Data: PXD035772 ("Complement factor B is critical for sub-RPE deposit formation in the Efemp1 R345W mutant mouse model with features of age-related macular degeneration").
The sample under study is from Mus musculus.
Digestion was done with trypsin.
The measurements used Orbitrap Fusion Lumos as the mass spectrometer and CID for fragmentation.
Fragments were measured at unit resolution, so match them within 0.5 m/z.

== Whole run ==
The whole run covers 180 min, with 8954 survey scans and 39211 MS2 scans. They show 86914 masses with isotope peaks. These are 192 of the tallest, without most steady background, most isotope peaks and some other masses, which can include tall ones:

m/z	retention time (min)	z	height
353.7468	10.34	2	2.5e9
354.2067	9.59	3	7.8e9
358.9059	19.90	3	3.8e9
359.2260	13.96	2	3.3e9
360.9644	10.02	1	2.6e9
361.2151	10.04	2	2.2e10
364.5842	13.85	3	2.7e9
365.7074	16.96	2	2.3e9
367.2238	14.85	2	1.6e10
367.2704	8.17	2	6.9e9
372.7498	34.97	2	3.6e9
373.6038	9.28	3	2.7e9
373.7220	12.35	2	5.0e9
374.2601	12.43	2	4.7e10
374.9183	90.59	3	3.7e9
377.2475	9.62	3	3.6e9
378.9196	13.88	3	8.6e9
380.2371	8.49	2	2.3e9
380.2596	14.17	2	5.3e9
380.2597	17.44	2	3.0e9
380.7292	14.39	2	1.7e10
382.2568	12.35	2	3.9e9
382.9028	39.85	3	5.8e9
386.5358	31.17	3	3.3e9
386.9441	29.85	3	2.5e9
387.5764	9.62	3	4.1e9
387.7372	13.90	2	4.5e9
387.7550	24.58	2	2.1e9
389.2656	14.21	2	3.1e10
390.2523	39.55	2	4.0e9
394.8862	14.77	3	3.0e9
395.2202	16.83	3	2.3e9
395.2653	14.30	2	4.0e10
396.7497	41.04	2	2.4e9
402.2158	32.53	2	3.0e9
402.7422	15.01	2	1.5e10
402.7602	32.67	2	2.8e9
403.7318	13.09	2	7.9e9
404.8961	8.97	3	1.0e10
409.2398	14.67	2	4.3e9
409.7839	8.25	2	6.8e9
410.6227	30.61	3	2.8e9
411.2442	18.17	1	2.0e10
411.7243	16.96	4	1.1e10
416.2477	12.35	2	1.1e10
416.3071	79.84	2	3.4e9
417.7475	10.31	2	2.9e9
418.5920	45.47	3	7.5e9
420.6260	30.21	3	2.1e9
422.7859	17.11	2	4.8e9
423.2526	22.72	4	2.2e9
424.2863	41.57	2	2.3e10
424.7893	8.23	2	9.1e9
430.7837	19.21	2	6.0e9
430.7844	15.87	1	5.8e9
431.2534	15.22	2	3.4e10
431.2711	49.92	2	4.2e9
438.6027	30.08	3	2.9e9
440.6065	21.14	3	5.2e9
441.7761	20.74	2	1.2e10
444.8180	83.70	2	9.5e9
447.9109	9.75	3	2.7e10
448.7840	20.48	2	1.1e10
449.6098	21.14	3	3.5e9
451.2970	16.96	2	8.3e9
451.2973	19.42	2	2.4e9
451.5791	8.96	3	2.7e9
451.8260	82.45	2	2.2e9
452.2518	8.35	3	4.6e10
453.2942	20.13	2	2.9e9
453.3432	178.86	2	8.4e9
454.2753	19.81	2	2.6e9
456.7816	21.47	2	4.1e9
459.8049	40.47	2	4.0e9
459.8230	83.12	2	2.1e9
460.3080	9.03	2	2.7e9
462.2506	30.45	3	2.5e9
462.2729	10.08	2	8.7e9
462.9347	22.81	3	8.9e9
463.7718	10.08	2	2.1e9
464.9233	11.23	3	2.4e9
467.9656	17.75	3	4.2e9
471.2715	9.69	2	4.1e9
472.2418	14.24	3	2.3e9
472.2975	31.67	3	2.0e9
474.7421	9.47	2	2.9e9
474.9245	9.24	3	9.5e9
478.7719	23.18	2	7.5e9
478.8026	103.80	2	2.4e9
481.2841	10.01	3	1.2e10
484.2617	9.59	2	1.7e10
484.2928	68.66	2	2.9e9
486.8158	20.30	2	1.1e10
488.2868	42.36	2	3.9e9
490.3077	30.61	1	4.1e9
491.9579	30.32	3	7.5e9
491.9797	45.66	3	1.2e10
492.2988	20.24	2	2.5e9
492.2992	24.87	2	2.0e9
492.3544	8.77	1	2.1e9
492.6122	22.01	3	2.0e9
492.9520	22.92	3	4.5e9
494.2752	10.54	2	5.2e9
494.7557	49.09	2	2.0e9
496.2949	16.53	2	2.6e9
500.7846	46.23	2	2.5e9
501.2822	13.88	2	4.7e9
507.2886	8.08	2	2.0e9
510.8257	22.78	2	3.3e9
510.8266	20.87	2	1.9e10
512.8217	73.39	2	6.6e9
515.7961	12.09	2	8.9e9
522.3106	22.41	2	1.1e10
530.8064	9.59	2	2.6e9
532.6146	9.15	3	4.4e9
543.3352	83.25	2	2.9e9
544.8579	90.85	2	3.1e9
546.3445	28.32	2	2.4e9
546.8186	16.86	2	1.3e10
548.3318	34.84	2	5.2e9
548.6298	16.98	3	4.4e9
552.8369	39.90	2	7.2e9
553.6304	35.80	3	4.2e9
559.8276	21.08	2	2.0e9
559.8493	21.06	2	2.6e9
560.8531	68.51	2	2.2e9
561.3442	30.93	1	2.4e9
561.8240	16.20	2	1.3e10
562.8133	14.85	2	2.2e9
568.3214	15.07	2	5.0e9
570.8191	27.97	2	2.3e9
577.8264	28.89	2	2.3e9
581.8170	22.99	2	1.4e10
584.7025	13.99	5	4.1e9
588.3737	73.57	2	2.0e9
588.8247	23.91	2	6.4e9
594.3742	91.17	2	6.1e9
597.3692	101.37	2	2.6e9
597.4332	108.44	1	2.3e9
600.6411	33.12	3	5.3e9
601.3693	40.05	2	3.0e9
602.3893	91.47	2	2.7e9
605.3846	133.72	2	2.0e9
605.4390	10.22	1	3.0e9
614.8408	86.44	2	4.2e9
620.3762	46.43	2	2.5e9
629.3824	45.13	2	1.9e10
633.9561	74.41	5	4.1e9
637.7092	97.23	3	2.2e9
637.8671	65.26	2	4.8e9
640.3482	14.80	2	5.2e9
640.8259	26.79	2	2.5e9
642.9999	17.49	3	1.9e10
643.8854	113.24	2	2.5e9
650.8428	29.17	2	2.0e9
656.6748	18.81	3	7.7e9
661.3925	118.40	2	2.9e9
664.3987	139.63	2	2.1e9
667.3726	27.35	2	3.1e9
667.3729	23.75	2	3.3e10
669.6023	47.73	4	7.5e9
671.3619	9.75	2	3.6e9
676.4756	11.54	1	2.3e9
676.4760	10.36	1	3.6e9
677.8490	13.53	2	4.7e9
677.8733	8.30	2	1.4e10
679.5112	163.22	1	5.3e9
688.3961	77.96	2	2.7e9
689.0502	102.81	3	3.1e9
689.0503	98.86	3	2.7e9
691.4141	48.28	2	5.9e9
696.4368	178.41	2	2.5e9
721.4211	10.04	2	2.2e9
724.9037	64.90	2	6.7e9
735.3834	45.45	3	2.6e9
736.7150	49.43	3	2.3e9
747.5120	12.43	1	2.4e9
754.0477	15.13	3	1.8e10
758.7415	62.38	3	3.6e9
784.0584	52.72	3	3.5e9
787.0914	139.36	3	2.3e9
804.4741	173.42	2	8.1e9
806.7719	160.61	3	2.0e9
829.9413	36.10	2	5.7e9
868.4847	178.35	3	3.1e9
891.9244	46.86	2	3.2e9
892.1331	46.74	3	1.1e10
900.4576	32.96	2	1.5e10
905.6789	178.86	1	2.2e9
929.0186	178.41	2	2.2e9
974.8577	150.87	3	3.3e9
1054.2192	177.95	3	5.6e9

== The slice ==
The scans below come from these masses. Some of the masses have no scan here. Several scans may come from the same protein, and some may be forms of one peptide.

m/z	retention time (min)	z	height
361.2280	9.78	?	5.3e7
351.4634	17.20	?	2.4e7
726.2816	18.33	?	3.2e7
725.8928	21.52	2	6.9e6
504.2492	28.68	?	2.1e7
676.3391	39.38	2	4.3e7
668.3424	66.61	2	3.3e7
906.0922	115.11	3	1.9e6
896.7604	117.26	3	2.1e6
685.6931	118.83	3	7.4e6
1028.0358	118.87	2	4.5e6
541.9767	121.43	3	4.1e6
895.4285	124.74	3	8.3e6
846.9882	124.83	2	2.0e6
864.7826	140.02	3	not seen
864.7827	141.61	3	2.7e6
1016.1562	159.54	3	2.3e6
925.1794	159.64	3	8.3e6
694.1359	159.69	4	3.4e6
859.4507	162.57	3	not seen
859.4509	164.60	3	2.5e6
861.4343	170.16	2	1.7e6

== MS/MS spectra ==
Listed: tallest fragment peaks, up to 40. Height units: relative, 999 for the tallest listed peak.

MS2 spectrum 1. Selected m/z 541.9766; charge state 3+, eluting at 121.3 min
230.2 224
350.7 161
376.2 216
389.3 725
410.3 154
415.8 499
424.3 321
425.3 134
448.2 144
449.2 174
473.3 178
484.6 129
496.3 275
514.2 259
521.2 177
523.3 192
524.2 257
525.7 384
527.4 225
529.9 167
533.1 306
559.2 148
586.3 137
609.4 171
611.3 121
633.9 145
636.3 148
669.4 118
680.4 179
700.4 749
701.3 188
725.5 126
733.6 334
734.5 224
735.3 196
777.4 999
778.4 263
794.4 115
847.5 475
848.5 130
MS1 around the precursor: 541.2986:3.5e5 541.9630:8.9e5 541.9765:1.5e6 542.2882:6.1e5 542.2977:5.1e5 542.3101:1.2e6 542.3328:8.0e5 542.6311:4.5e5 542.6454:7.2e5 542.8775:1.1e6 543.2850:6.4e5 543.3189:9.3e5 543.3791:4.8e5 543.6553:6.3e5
Putative peptide: (tmt)-VEQNFPAIAIHR (confidence 0.99)
Protein: Spliceosome RNA helicase Ddx39b (Ddx39b, Q9Z1N5) (or a close relative)
Fragment ions:
mz,ion
425.3,y3 +IHR
496.3,y4 +A
609.4,y5 +I
680.4,y6 +A
777.4,y7 +P
389.3,y7^2
586.3,b3 +(tmt)-VEQ
700.4,b4 +N
847.5,b5 +F
424.3,b5^2
725.5,b11^2
701.3,b4 isotope
778.4,y7 isotope
848.5,b5 isotope

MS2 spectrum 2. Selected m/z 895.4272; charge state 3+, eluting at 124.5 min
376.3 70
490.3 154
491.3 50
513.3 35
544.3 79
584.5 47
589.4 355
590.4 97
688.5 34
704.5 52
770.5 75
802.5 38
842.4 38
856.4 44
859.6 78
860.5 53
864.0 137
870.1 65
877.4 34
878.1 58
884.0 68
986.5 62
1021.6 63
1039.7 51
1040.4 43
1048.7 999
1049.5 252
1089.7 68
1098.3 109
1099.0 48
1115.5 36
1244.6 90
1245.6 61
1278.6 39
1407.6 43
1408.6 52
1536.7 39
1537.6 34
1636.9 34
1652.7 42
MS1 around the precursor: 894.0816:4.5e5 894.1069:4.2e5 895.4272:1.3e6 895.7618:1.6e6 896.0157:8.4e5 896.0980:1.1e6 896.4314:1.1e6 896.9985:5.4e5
Putative peptide: (tmt)-WQPDTEEEYEDSSGNVVNK(tmt) (confidence 0.99)
Protein: Splicing factor 3A subunit 3 (Sf3a3, Q9D554)
Fragment ions:
mz,ion
376.3,y1 +K(tmt)
490.3,y2 +N
589.4,y3 +V
688.5,y4 +V
802.5,y5 +N
859.6,y6 +G
544.3,b2 +(tmt)-WQ
986.5,b6
1115.5,b7 +E
1244.6,b8 +E
1407.6,b9 +Y
704.5,b9^2
1536.7,b10 +E
870.1,b12^2 +DS
1048.7,b16^2
1098.3,b17^2 +V
491.3,y2 isotope
590.4,y3 isotope
860.5,y6 isotope
1245.6,b8 isotope
1537.6,b10 isotope

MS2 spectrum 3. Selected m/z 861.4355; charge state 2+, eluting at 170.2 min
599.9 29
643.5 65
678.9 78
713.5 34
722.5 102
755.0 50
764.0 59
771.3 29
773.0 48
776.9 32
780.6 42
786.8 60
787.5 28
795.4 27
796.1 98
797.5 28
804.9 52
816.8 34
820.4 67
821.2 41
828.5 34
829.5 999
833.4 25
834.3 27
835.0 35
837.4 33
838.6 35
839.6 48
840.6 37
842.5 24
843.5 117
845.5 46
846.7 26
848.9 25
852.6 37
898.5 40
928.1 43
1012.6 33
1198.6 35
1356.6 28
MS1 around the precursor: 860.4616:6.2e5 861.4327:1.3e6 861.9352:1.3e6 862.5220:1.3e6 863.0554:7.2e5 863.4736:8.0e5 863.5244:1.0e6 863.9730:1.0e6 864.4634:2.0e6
Putative peptide: no confident match

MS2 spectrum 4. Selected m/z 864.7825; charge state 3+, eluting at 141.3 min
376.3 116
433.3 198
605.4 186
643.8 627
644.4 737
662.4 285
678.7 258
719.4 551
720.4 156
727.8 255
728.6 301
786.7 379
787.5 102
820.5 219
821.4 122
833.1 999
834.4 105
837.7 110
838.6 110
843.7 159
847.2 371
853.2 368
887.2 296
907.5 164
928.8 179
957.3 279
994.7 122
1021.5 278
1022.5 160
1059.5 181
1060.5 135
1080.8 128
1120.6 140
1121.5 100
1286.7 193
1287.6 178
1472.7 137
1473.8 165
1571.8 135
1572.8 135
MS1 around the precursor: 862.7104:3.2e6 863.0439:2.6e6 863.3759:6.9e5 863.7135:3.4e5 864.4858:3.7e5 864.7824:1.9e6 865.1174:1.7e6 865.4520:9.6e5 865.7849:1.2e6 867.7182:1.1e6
Putative peptide: (tmt)-LSGDGMGP(ox)VNISVVNSTGGN(deam)GGK(tmt) (confidence 0.70) or (tmt)-LSGDGM(ox)GPVNISVVNSTGGN(deam)GGK(tmt) (confidence 0.25)
Too few site-determining ions to place the modification firmly.
Protein: Keratin, type II cytoskeletal 7 (Krt7, Q9DCV7) (or a close relative)
Fragment ions (first sequence):
mz,ion
376.3,y1 +K(tmt)
433.3,y2 +G
605.4,y4 +N(deam)G
662.4,y5 +G
719.4,y6 +G
820.5,y7 +T
907.5,y8 +S
1021.5,y9 +N
1120.6,y10 +V
1059.5,b9
1286.7,b11 +NI
643.8,b11^2
1472.7,b13 +SV
1571.8,b14 +V
786.7,b14^2
843.7,b15^2 +N
887.2,b16^2 +S
994.7,b19^2 +TGG
1080.8,b21^2 +N(deam)G
727.8,b13-H2O^2
834.4,b15-H2O^2
928.8,b17-H2O^2
957.3,b18-H2O^2
720.4,y6 isotope
821.4,y7 isotope
1022.5,y9 isotope
1060.5,b9 isotope
1121.5,y10 isotope
1287.6,b11 isotope
1572.8,b14 isotope

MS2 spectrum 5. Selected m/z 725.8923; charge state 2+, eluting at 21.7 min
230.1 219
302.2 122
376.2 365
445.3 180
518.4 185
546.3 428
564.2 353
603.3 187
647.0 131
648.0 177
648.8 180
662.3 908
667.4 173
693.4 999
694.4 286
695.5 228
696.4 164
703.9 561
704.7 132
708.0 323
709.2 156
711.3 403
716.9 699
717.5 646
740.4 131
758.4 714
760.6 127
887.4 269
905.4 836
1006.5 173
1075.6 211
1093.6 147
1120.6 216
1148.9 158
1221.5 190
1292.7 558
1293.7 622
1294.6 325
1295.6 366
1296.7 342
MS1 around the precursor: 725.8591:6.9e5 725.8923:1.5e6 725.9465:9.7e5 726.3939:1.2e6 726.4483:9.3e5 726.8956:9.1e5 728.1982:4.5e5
Putative peptide: (tmt)-TNTPDESTK(tmt) (confidence 0.99)
Protein: Protein IMPACT (Impact, O55091)
Fragment ions:
mz,ion
376.2,y1 +K(tmt)
564.2,y3 +ST
693.4,y4 +E
905.4,y6 +PD
1006.5,y7 +T
1120.6,y8 +N
445.3,b2 +(tmt)-TN
546.3,b3 +T
758.4,b5 +PD
887.4,b6 +E
1075.6,b8 +ST
740.4,b5-H2O
518.4,a3
716.9,parent-H2O^2
694.4,y4 isotope

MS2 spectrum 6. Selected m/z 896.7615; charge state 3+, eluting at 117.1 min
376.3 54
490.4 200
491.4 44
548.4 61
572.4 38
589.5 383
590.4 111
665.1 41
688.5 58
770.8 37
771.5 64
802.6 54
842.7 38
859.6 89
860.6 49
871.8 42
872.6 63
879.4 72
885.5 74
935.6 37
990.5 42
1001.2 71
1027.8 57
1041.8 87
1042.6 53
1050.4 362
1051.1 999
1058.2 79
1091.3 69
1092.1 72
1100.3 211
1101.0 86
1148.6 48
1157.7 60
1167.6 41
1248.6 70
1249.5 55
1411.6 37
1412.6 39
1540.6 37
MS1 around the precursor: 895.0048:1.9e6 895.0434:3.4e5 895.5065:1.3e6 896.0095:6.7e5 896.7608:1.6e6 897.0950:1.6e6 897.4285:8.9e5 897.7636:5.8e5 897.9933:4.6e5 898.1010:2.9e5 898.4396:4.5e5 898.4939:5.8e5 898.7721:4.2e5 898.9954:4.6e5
Against scan 2, this peptide measures about 4.00 Da heavier. Shared peaks include scan 2's y1, y2, y3, y4, y5 and y6. Shifted by that mass: scan 2's b2 to 548.4, b6 to 990.5, b8 to 1248.6, b9 to 1411.6, b10 to 1540.6.
Putative peptide: (tmt)-W(kyn)QPDTEEEYEDSSGNVVNK(tmt) (confidence 0.85)
Protein: Splicing factor 3A subunit 3 (Sf3a3, Q9D554)
Fragment ions:
mz,ion
376.3,y1 +K(tmt)
490.4,y2 +N
589.5,y3 +V
688.5,y4 +V
802.6,y5 +N
859.6,y6 +G
548.4,b2 +(tmt)-W(kyn)Q
990.5,b6
1248.6,b8 +EE
1411.6,b9 +Y
1540.6,b10 +E
1050.4,b16^2
1100.3,b17^2 +V
572.4,y3-NH3
1041.8,b16-H2O^2
491.4,y2 isotope
590.4,y3 isotope
860.6,y6 isotope
1249.5,b8 isotope
1412.6,b9 isotope

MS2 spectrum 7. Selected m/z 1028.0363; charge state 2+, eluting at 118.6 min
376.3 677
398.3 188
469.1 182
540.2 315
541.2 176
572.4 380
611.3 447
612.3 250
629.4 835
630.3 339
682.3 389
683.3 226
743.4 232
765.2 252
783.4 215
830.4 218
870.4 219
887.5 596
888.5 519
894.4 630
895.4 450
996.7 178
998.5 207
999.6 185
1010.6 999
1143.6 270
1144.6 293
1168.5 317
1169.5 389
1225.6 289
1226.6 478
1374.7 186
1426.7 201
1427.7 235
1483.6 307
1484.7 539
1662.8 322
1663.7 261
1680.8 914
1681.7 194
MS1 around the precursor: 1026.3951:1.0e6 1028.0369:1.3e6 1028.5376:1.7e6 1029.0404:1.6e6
Putative peptide: (ac)-AAAAAAAAATEQQGSNGPVK(tmt) (confidence 0.99)
Protein: Beta-sarcoglycan (Sgcb, P82349)
Fragment ions:
mz,ion
376.3,y1 +K(tmt)
572.4,y3 +PV
629.4,y4 +G
743.4,y5 +N
830.4,y6 +S
887.5,y7 +G
1143.6,y9 +QQ
398.3,b5
469.1,b6 +A
540.2,b7 +A
611.3,b8 +A
682.3,b9 +A
783.4,b10 +T
1168.5,b13 +EQQ
1225.6,b14 +G
1483.6,b17 +SNG
870.4,y7-NH3
998.5,y8-NH3
1427.7,y12-NH3
765.2,b10-H2O
894.4,b11-H2O
1662.8,b19-NH3
1426.7,y12-H2O or b16
630.3,y4 isotope
683.3,b9 isotope
895.4,b11-H2O isotope
1663.7,b19-NH3 isotope

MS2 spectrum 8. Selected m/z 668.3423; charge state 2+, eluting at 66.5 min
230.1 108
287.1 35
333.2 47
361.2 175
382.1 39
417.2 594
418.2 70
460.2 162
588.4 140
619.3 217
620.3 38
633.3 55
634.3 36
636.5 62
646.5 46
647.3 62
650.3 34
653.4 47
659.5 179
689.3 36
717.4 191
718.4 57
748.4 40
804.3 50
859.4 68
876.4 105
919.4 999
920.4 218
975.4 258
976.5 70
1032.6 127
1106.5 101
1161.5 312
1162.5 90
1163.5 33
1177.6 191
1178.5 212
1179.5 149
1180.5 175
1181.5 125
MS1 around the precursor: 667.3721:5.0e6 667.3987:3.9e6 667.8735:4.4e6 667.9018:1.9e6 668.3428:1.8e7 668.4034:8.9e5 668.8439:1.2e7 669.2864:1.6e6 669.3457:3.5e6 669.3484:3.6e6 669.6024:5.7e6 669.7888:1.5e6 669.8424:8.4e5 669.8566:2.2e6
Putative peptide: (tmt)-MVQESDLER (confidence 0.99)
Protein: Alpha-1,3/1,6-mannosyltransferase ALG2 (Alg2, Q9DBE8)
Fragment ions:
mz,ion
417.2,y3 +LER
619.3,y5 +SD
748.4,y6 +E
876.4,y7 +Q
975.4,y8 +V
361.2,b1 +(tmt)-M
460.2,b2 +V
588.4,b3 +Q
717.4,b4 +E
804.3,b5 +S
919.4,b6 +D
1032.6,b7 +L
1161.5,b8 +E
287.1,y2-NH3
859.4,y7-NH3
333.2,a1
659.5,parent-H2O^2
418.2,y3 isotope
620.3,y5 isotope
718.4,b4 isotope
920.4,b6 isotope
976.5,y8 isotope
1162.5,b8 isotope

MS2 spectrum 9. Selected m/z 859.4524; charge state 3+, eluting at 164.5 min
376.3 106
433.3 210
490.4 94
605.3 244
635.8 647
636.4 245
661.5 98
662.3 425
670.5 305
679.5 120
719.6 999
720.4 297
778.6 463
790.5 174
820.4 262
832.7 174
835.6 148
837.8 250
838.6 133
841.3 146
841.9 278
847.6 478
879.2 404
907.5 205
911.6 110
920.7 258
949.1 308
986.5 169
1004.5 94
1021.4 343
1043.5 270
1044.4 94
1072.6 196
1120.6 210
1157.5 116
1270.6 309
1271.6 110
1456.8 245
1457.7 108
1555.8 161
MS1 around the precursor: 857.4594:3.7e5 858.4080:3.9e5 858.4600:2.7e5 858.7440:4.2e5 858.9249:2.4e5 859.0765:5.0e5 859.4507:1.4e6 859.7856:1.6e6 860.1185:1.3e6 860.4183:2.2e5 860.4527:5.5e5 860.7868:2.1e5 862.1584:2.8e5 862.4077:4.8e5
Putative peptide: (tmt)-LSGDGMGPVNISVVNSTGGN(deam)GGK(tmt) (confidence 0.98)
Protein: Keratin, type II cytoskeletal 7 (Krt7, Q9DCV7) (or a close relative)
Fragment ions:
mz,ion
376.3,y1 +K(tmt)
433.3,y2 +G
490.4,y3 +G
605.3,y4 +N(deam)
662.3,y5 +G
820.4,y7 +TG
907.5,y8 +S
1021.4,y9 +N
1120.6,y10 +V
790.5,b6
1043.5,b9 +GPV
1157.5,b10 +N
1270.6,b11 +I
635.8,b11^2
679.5,b12^2 +S
1456.8,b13 +V
1555.8,b14 +V
778.6,b14^2
835.6,b15^2 +N
879.2,b16^2 +S
986.5,b19^2 +TGG
1072.6,b21^2 +N(deam)G
1004.5,y9-NH3
670.5,b12-H2O^2
920.7,b17-H2O^2
949.1,b18-H2O^2
719.6,y6 or b13-H2O^2
1044.4,b9 isotope
1271.6,b11 isotope
1457.7,b13 isotope

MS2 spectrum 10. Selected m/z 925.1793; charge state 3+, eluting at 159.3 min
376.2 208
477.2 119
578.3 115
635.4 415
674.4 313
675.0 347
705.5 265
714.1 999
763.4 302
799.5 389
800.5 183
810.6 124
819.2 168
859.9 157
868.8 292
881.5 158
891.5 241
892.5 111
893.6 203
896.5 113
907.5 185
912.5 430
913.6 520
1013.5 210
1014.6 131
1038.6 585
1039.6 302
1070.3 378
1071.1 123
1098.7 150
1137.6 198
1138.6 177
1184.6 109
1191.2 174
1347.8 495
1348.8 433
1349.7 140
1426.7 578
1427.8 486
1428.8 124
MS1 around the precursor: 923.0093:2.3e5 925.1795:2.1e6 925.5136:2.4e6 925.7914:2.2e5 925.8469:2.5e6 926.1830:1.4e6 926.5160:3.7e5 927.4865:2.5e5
Putative peptide: (tmt)-NENLVITGNNQPIVFQQGTTK(tmt) (confidence 0.99)
Protein: Beta-sarcoglycan (Sgcb, P82349)
Fragment ions:
mz,ion
376.2,y1 +K(tmt)
477.2,y2 +T
578.3,y3 +T
635.4,y4 +G
763.4,y5 +Q
891.5,y6 +Q
1038.6,y7 +F
1137.6,y8 +V
1347.8,y10 +PI
674.4,y10^2
799.5,b5
912.5,b6 +I
1013.5,b7 +T
1184.6,b9 +GN
1426.7,b11 +NQ
714.1,b11^2
819.2,b13^2 +PI
868.8,b14^2 +V
1070.3,b17^2 +FQQ
1098.7,b18^2 +G
859.9,b14-H2O^2 or b14-NH3^2
800.5,b5 isotope
892.5,y6 isotope
1014.6,b7 isotope
1039.6,y7 isotope
1138.6,y8 isotope
1348.8,y10 isotope
1427.8,b11 isotope

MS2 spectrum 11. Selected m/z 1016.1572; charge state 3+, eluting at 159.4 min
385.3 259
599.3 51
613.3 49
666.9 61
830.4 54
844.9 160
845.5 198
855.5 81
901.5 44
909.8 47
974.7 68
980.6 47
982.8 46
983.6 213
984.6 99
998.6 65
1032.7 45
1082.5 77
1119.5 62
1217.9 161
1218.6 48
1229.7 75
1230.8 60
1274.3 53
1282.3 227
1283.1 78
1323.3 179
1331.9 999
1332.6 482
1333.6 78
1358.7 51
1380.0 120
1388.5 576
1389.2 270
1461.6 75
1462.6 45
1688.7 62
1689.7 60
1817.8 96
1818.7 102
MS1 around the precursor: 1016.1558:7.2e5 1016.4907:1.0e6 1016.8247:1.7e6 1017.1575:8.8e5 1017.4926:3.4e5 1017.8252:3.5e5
Putative peptide: (tmt)-C(cam)ASGPQC(cam)ENVENLEFVQNQEVLPR (confidence 0.90)
Protein: Protein transport protein Sec16A (Sec16a, E9QAT4)
Fragment ions:
mz,ion
385.3,y3 +LPR
613.3,y5 +EV
855.5,y7 +NQ
983.6,y8 +Q
1082.5,y9 +V
1229.7,y10 +F
1358.7,y11 +E
830.4,b6
1119.5,b8 +C(cam)E
1332.6,b10 +NV
666.9,b10^2
1461.6,b11 +E
1688.7,b13 +NL
844.9,b13^2
1817.8,b14 +E
1032.7,b16^2 +FV
1217.9,b19^2 +QNQ
1282.3,b20^2 +E
1331.9,b21^2 +V
1388.5,b22^2 +L
984.6,y8 isotope
1230.8,y10 isotope
1333.6,b10 isotope
1462.6,b11 isotope
1689.7,b13 isotope
1818.7,b14 isotope

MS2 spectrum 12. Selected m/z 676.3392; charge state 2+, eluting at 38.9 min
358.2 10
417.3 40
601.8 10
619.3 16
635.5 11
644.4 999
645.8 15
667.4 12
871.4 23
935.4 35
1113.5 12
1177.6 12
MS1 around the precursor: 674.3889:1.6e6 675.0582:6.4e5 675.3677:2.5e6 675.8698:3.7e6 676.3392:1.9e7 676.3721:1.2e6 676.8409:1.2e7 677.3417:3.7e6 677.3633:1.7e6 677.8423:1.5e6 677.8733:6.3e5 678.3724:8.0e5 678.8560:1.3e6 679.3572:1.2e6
Relative to scan 8, the neutral mass is about 15.99 Da heavier. Shared peaks include scan 8's y3. Moved by the same mass: that scan's b6 to 935.4, b8 to 1177.6.
Putative peptide: (tmt)-M(ox)VQESDLER (confidence 0.90)
Protein: Alpha-1,3/1,6-mannosyltransferase ALG2 (Alg2, Q9DBE8)
Fragment ions:
mz,ion
417.3,y3 +LER
935.4,b6
1177.6,b8 +LE

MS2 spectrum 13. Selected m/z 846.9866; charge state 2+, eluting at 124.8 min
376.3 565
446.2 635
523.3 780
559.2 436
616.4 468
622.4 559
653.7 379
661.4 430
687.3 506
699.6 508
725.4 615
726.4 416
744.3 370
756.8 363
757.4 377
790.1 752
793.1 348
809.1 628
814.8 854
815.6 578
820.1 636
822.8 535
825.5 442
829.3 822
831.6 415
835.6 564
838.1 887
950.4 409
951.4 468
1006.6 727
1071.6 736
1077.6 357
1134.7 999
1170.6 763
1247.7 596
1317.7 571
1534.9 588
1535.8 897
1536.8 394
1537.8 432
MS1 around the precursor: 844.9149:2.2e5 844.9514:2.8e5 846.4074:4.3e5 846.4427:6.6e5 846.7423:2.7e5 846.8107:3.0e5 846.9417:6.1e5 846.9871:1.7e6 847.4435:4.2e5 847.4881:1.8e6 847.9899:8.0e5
Putative peptide: (tmt)-SELGAGNGGVVFK(tmt) (confidence 0.99)
Protein: Dual specificity mitogen-activated protein kinase kinase 1 (Map2k1, P31938)
Fragment ions:
mz,ion
376.3,y1 +K(tmt)
523.3,y2 +F
622.4,y3 +V
835.6,y6 +GGV
1006.6,y8 +GN
1077.6,y9 +A
1134.7,y10 +G
1247.7,y11 +L
446.2,b2 +(tmt)-SE
559.2,b3 +L
616.4,b4 +G
687.3,b5 +A
744.3,b6 +G
1071.6,b10
1170.6,b11 +V
1317.7,b12 +F
838.1,parent-H2O^2

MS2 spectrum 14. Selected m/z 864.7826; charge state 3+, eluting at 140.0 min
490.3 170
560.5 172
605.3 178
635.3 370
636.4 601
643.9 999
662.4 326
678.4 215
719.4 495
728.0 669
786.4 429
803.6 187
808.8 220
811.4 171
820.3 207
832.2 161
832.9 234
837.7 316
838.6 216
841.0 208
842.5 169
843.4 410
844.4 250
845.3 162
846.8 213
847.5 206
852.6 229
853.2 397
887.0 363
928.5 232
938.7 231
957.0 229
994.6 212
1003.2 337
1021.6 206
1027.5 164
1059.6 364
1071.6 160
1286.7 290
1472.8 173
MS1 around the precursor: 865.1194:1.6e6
Relative to scan 9, this peptide measures about 15.99 Da heavier. The peaks in common include scan 9's y3, y4, y5, y7 and y9. Moved by the same mass, divided by the ion's charge: that scan's b9 to 1059.6, b11 to 1286.7, b11^2 to 643.9, b13 to 1472.8, b14^2 to 786.4.
Putative peptide: (tmt)-LSGDGMGP(ox)VNISVVNSTGGN(deam)GGK(tmt) (confidence 0.55) or (tmt)-LSGDGM(ox)GPVNISVVNSTGGN(deam)GGK(tmt) (confidence 0.35)
Too few site-determining ions to place the modification firmly.
Protein: Keratin, type II cytoskeletal 7 (Krt7, Q9DCV7) (or a close relative)
Fragment ions (first sequence):
mz,ion
490.3,y3 +GGK(tmt)
605.3,y4 +N(deam)
662.4,y5 +G
719.4,y6 +G
820.3,y7 +T
1021.6,y9 +NS
847.5,b7
1059.6,b9 +P(ox)V
1286.7,b11 +NI
643.9,b11^2
1472.8,b13 +SV
786.4,b14^2 +V
843.4,b15^2 +N
887.0,b16^2 +S
994.6,b19^2 +TGG
803.6,y7-NH3
678.4,b12-H2O^2
728.0,b13-H2O^2
928.5,b17-H2O^2
957.0,b18-H2O^2
1071.6,b21-H2O^2

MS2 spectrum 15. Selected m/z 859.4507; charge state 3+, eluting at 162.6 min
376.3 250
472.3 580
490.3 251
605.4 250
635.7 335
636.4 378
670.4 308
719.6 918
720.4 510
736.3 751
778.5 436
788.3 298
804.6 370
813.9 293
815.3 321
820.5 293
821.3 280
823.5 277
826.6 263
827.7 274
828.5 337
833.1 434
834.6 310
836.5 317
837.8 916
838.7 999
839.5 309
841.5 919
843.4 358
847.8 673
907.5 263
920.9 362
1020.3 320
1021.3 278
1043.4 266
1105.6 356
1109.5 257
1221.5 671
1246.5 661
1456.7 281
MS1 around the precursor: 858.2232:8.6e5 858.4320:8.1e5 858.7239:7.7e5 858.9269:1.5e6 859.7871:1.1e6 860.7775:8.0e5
Same precursor as scan 9, but 2 min earlier. The peaks in common include that scan's b11^2, b13, b14^2, y1, y3, y4, y7 and y8.
Putative peptide: (tmt)-LSGDGMGPVNISVVNSTGGN(deam)GGK(tmt) (confidence 0.90)
Protein: Keratin, type II cytoskeletal 7 (Krt7, Q9DCV7) (or a close relative)
Fragment ions:
mz,ion
376.3,y1 +K(tmt)
490.3,y3 +GG
605.4,y4 +N(deam)
719.6,y6 +GG
820.5,y7 +T
907.5,y8 +S
1043.4,b9
635.7,b11^2 +NI
1456.7,b13 +SV
778.5,b14^2 +V
472.3,y3-H2O
670.4,b12-H2O^2
826.6,b15-H2O^2

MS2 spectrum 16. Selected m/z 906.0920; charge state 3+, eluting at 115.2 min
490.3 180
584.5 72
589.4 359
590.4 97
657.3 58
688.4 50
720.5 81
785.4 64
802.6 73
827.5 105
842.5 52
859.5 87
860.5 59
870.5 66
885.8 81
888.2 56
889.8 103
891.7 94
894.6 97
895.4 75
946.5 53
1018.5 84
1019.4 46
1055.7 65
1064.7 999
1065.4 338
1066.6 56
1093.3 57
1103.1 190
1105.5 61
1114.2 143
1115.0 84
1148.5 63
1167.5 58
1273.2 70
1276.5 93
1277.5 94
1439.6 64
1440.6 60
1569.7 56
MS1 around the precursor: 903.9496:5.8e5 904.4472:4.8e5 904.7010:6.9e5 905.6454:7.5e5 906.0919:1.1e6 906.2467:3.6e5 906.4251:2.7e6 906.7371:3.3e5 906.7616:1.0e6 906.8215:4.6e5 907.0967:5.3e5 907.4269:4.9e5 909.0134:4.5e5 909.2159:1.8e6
Against scan 2, this peptide measures about 31.99 Da heavier. Recurring here: that scan's y2, y3, y4, y5 and y6. Shifted by that mass, divided by the ion's charge: scan 2's b6 to 1018.5, b8 to 1276.5, b9 to 1439.6, b9^2 to 720.5, b12^2 to 885.8.
Putative peptide: (tmt)-W(diox)QPDTEEEYEDSSGNVVNK(tmt) (confidence 0.80)
Protein: Splicing factor 3A subunit 3 (Sf3a3, Q9D554), if the peptide is right
Fragment ions:
mz,ion
490.3,y2 +NK(tmt)
589.4,y3 +V
688.4,y4 +V
802.6,y5 +N
859.5,y6 +G
946.5,y7 +S
1148.5,y9 +DS
1277.5,y10 +E
1569.7,y12 +EY
1018.5,b6
1276.5,b8 +EE
1439.6,b9 +Y
720.5,b9^2
885.8,b12^2 +EDS
1064.7,b16^2
1114.2,b17^2 +V
1055.7,b16-H2O^2
590.4,y3 isotope
860.5,y6 isotope
1019.4,b6 isotope

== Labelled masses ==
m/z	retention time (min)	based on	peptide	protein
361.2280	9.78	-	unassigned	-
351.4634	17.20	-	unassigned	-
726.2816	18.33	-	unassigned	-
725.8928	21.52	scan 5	(tmt)-TNTPDESTK(tmt)	Impact
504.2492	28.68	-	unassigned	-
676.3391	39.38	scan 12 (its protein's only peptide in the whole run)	(tmt)-M(ox)VQESDLER	Alg2 (rests on one peptide)
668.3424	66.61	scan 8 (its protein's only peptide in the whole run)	(tmt)-MVQESDLER	Alg2 (rests on one peptide)
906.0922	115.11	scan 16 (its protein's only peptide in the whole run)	(tmt)-W(diox)QPDTEEEYEDSSGNVVNK(tmt) (uncertain)	Sf3a3, if the peptide is right (rests on one peptide)
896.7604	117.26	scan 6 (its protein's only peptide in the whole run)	(tmt)-W(kyn)QPDTEEEYEDSSGNVVNK(tmt)	Sf3a3 (rests on one peptide)
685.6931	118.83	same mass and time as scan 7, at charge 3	(ac)-AAAAAAAAATEQQGSNGPVK(tmt)	Sgcb
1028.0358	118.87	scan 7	(ac)-AAAAAAAAATEQQGSNGPVK(tmt)	Sgcb
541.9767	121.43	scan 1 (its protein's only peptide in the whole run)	(tmt)-VEQNFPAIAIHR	Ddx39b (or a close relative) (rests on one peptide)
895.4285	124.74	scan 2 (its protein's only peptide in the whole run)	(tmt)-WQPDTEEEYEDSSGNVVNK(tmt)	Sf3a3 (rests on one peptide)
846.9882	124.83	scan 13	(tmt)-SELGAGNGGVVFK(tmt)	Map2k1
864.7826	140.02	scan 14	(tmt)-LSGDGMGP(ox)VNISVVNSTGGN(deam)GGK(tmt) (site uncertain)	Krt7 (or a close relative)
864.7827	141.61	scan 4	(tmt)-LSGDGMGP(ox)VNISVVNSTGGN(deam)GGK(tmt) (site uncertain)	Krt7 (or a close relative)
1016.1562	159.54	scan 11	(tmt)-C(cam)ASGPQC(cam)ENVENLEFVQNQEVLPR	Sec16a
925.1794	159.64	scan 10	(tmt)-NENLVITGNNQPIVFQQGTTK(tmt)	Sgcb
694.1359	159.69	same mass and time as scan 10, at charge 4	(tmt)-NENLVITGNNQPIVFQQGTTK(tmt)	Sgcb
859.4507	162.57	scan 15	(tmt)-LSGDGMGPVNISVVNSTGGN(deam)GGK(tmt)	Krt7 (or a close relative)
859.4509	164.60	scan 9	(tmt)-LSGDGMGPVNISVVNSTGGN(deam)GGK(tmt)	Krt7 (or a close relative)
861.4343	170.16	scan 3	unassigned	-

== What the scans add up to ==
- Scans 7 and 10: 2 peptides of Beta-sarcoglycan (Sgcb, P82349). These scans cover residues 2-21 and 134-154 of its 320 residues.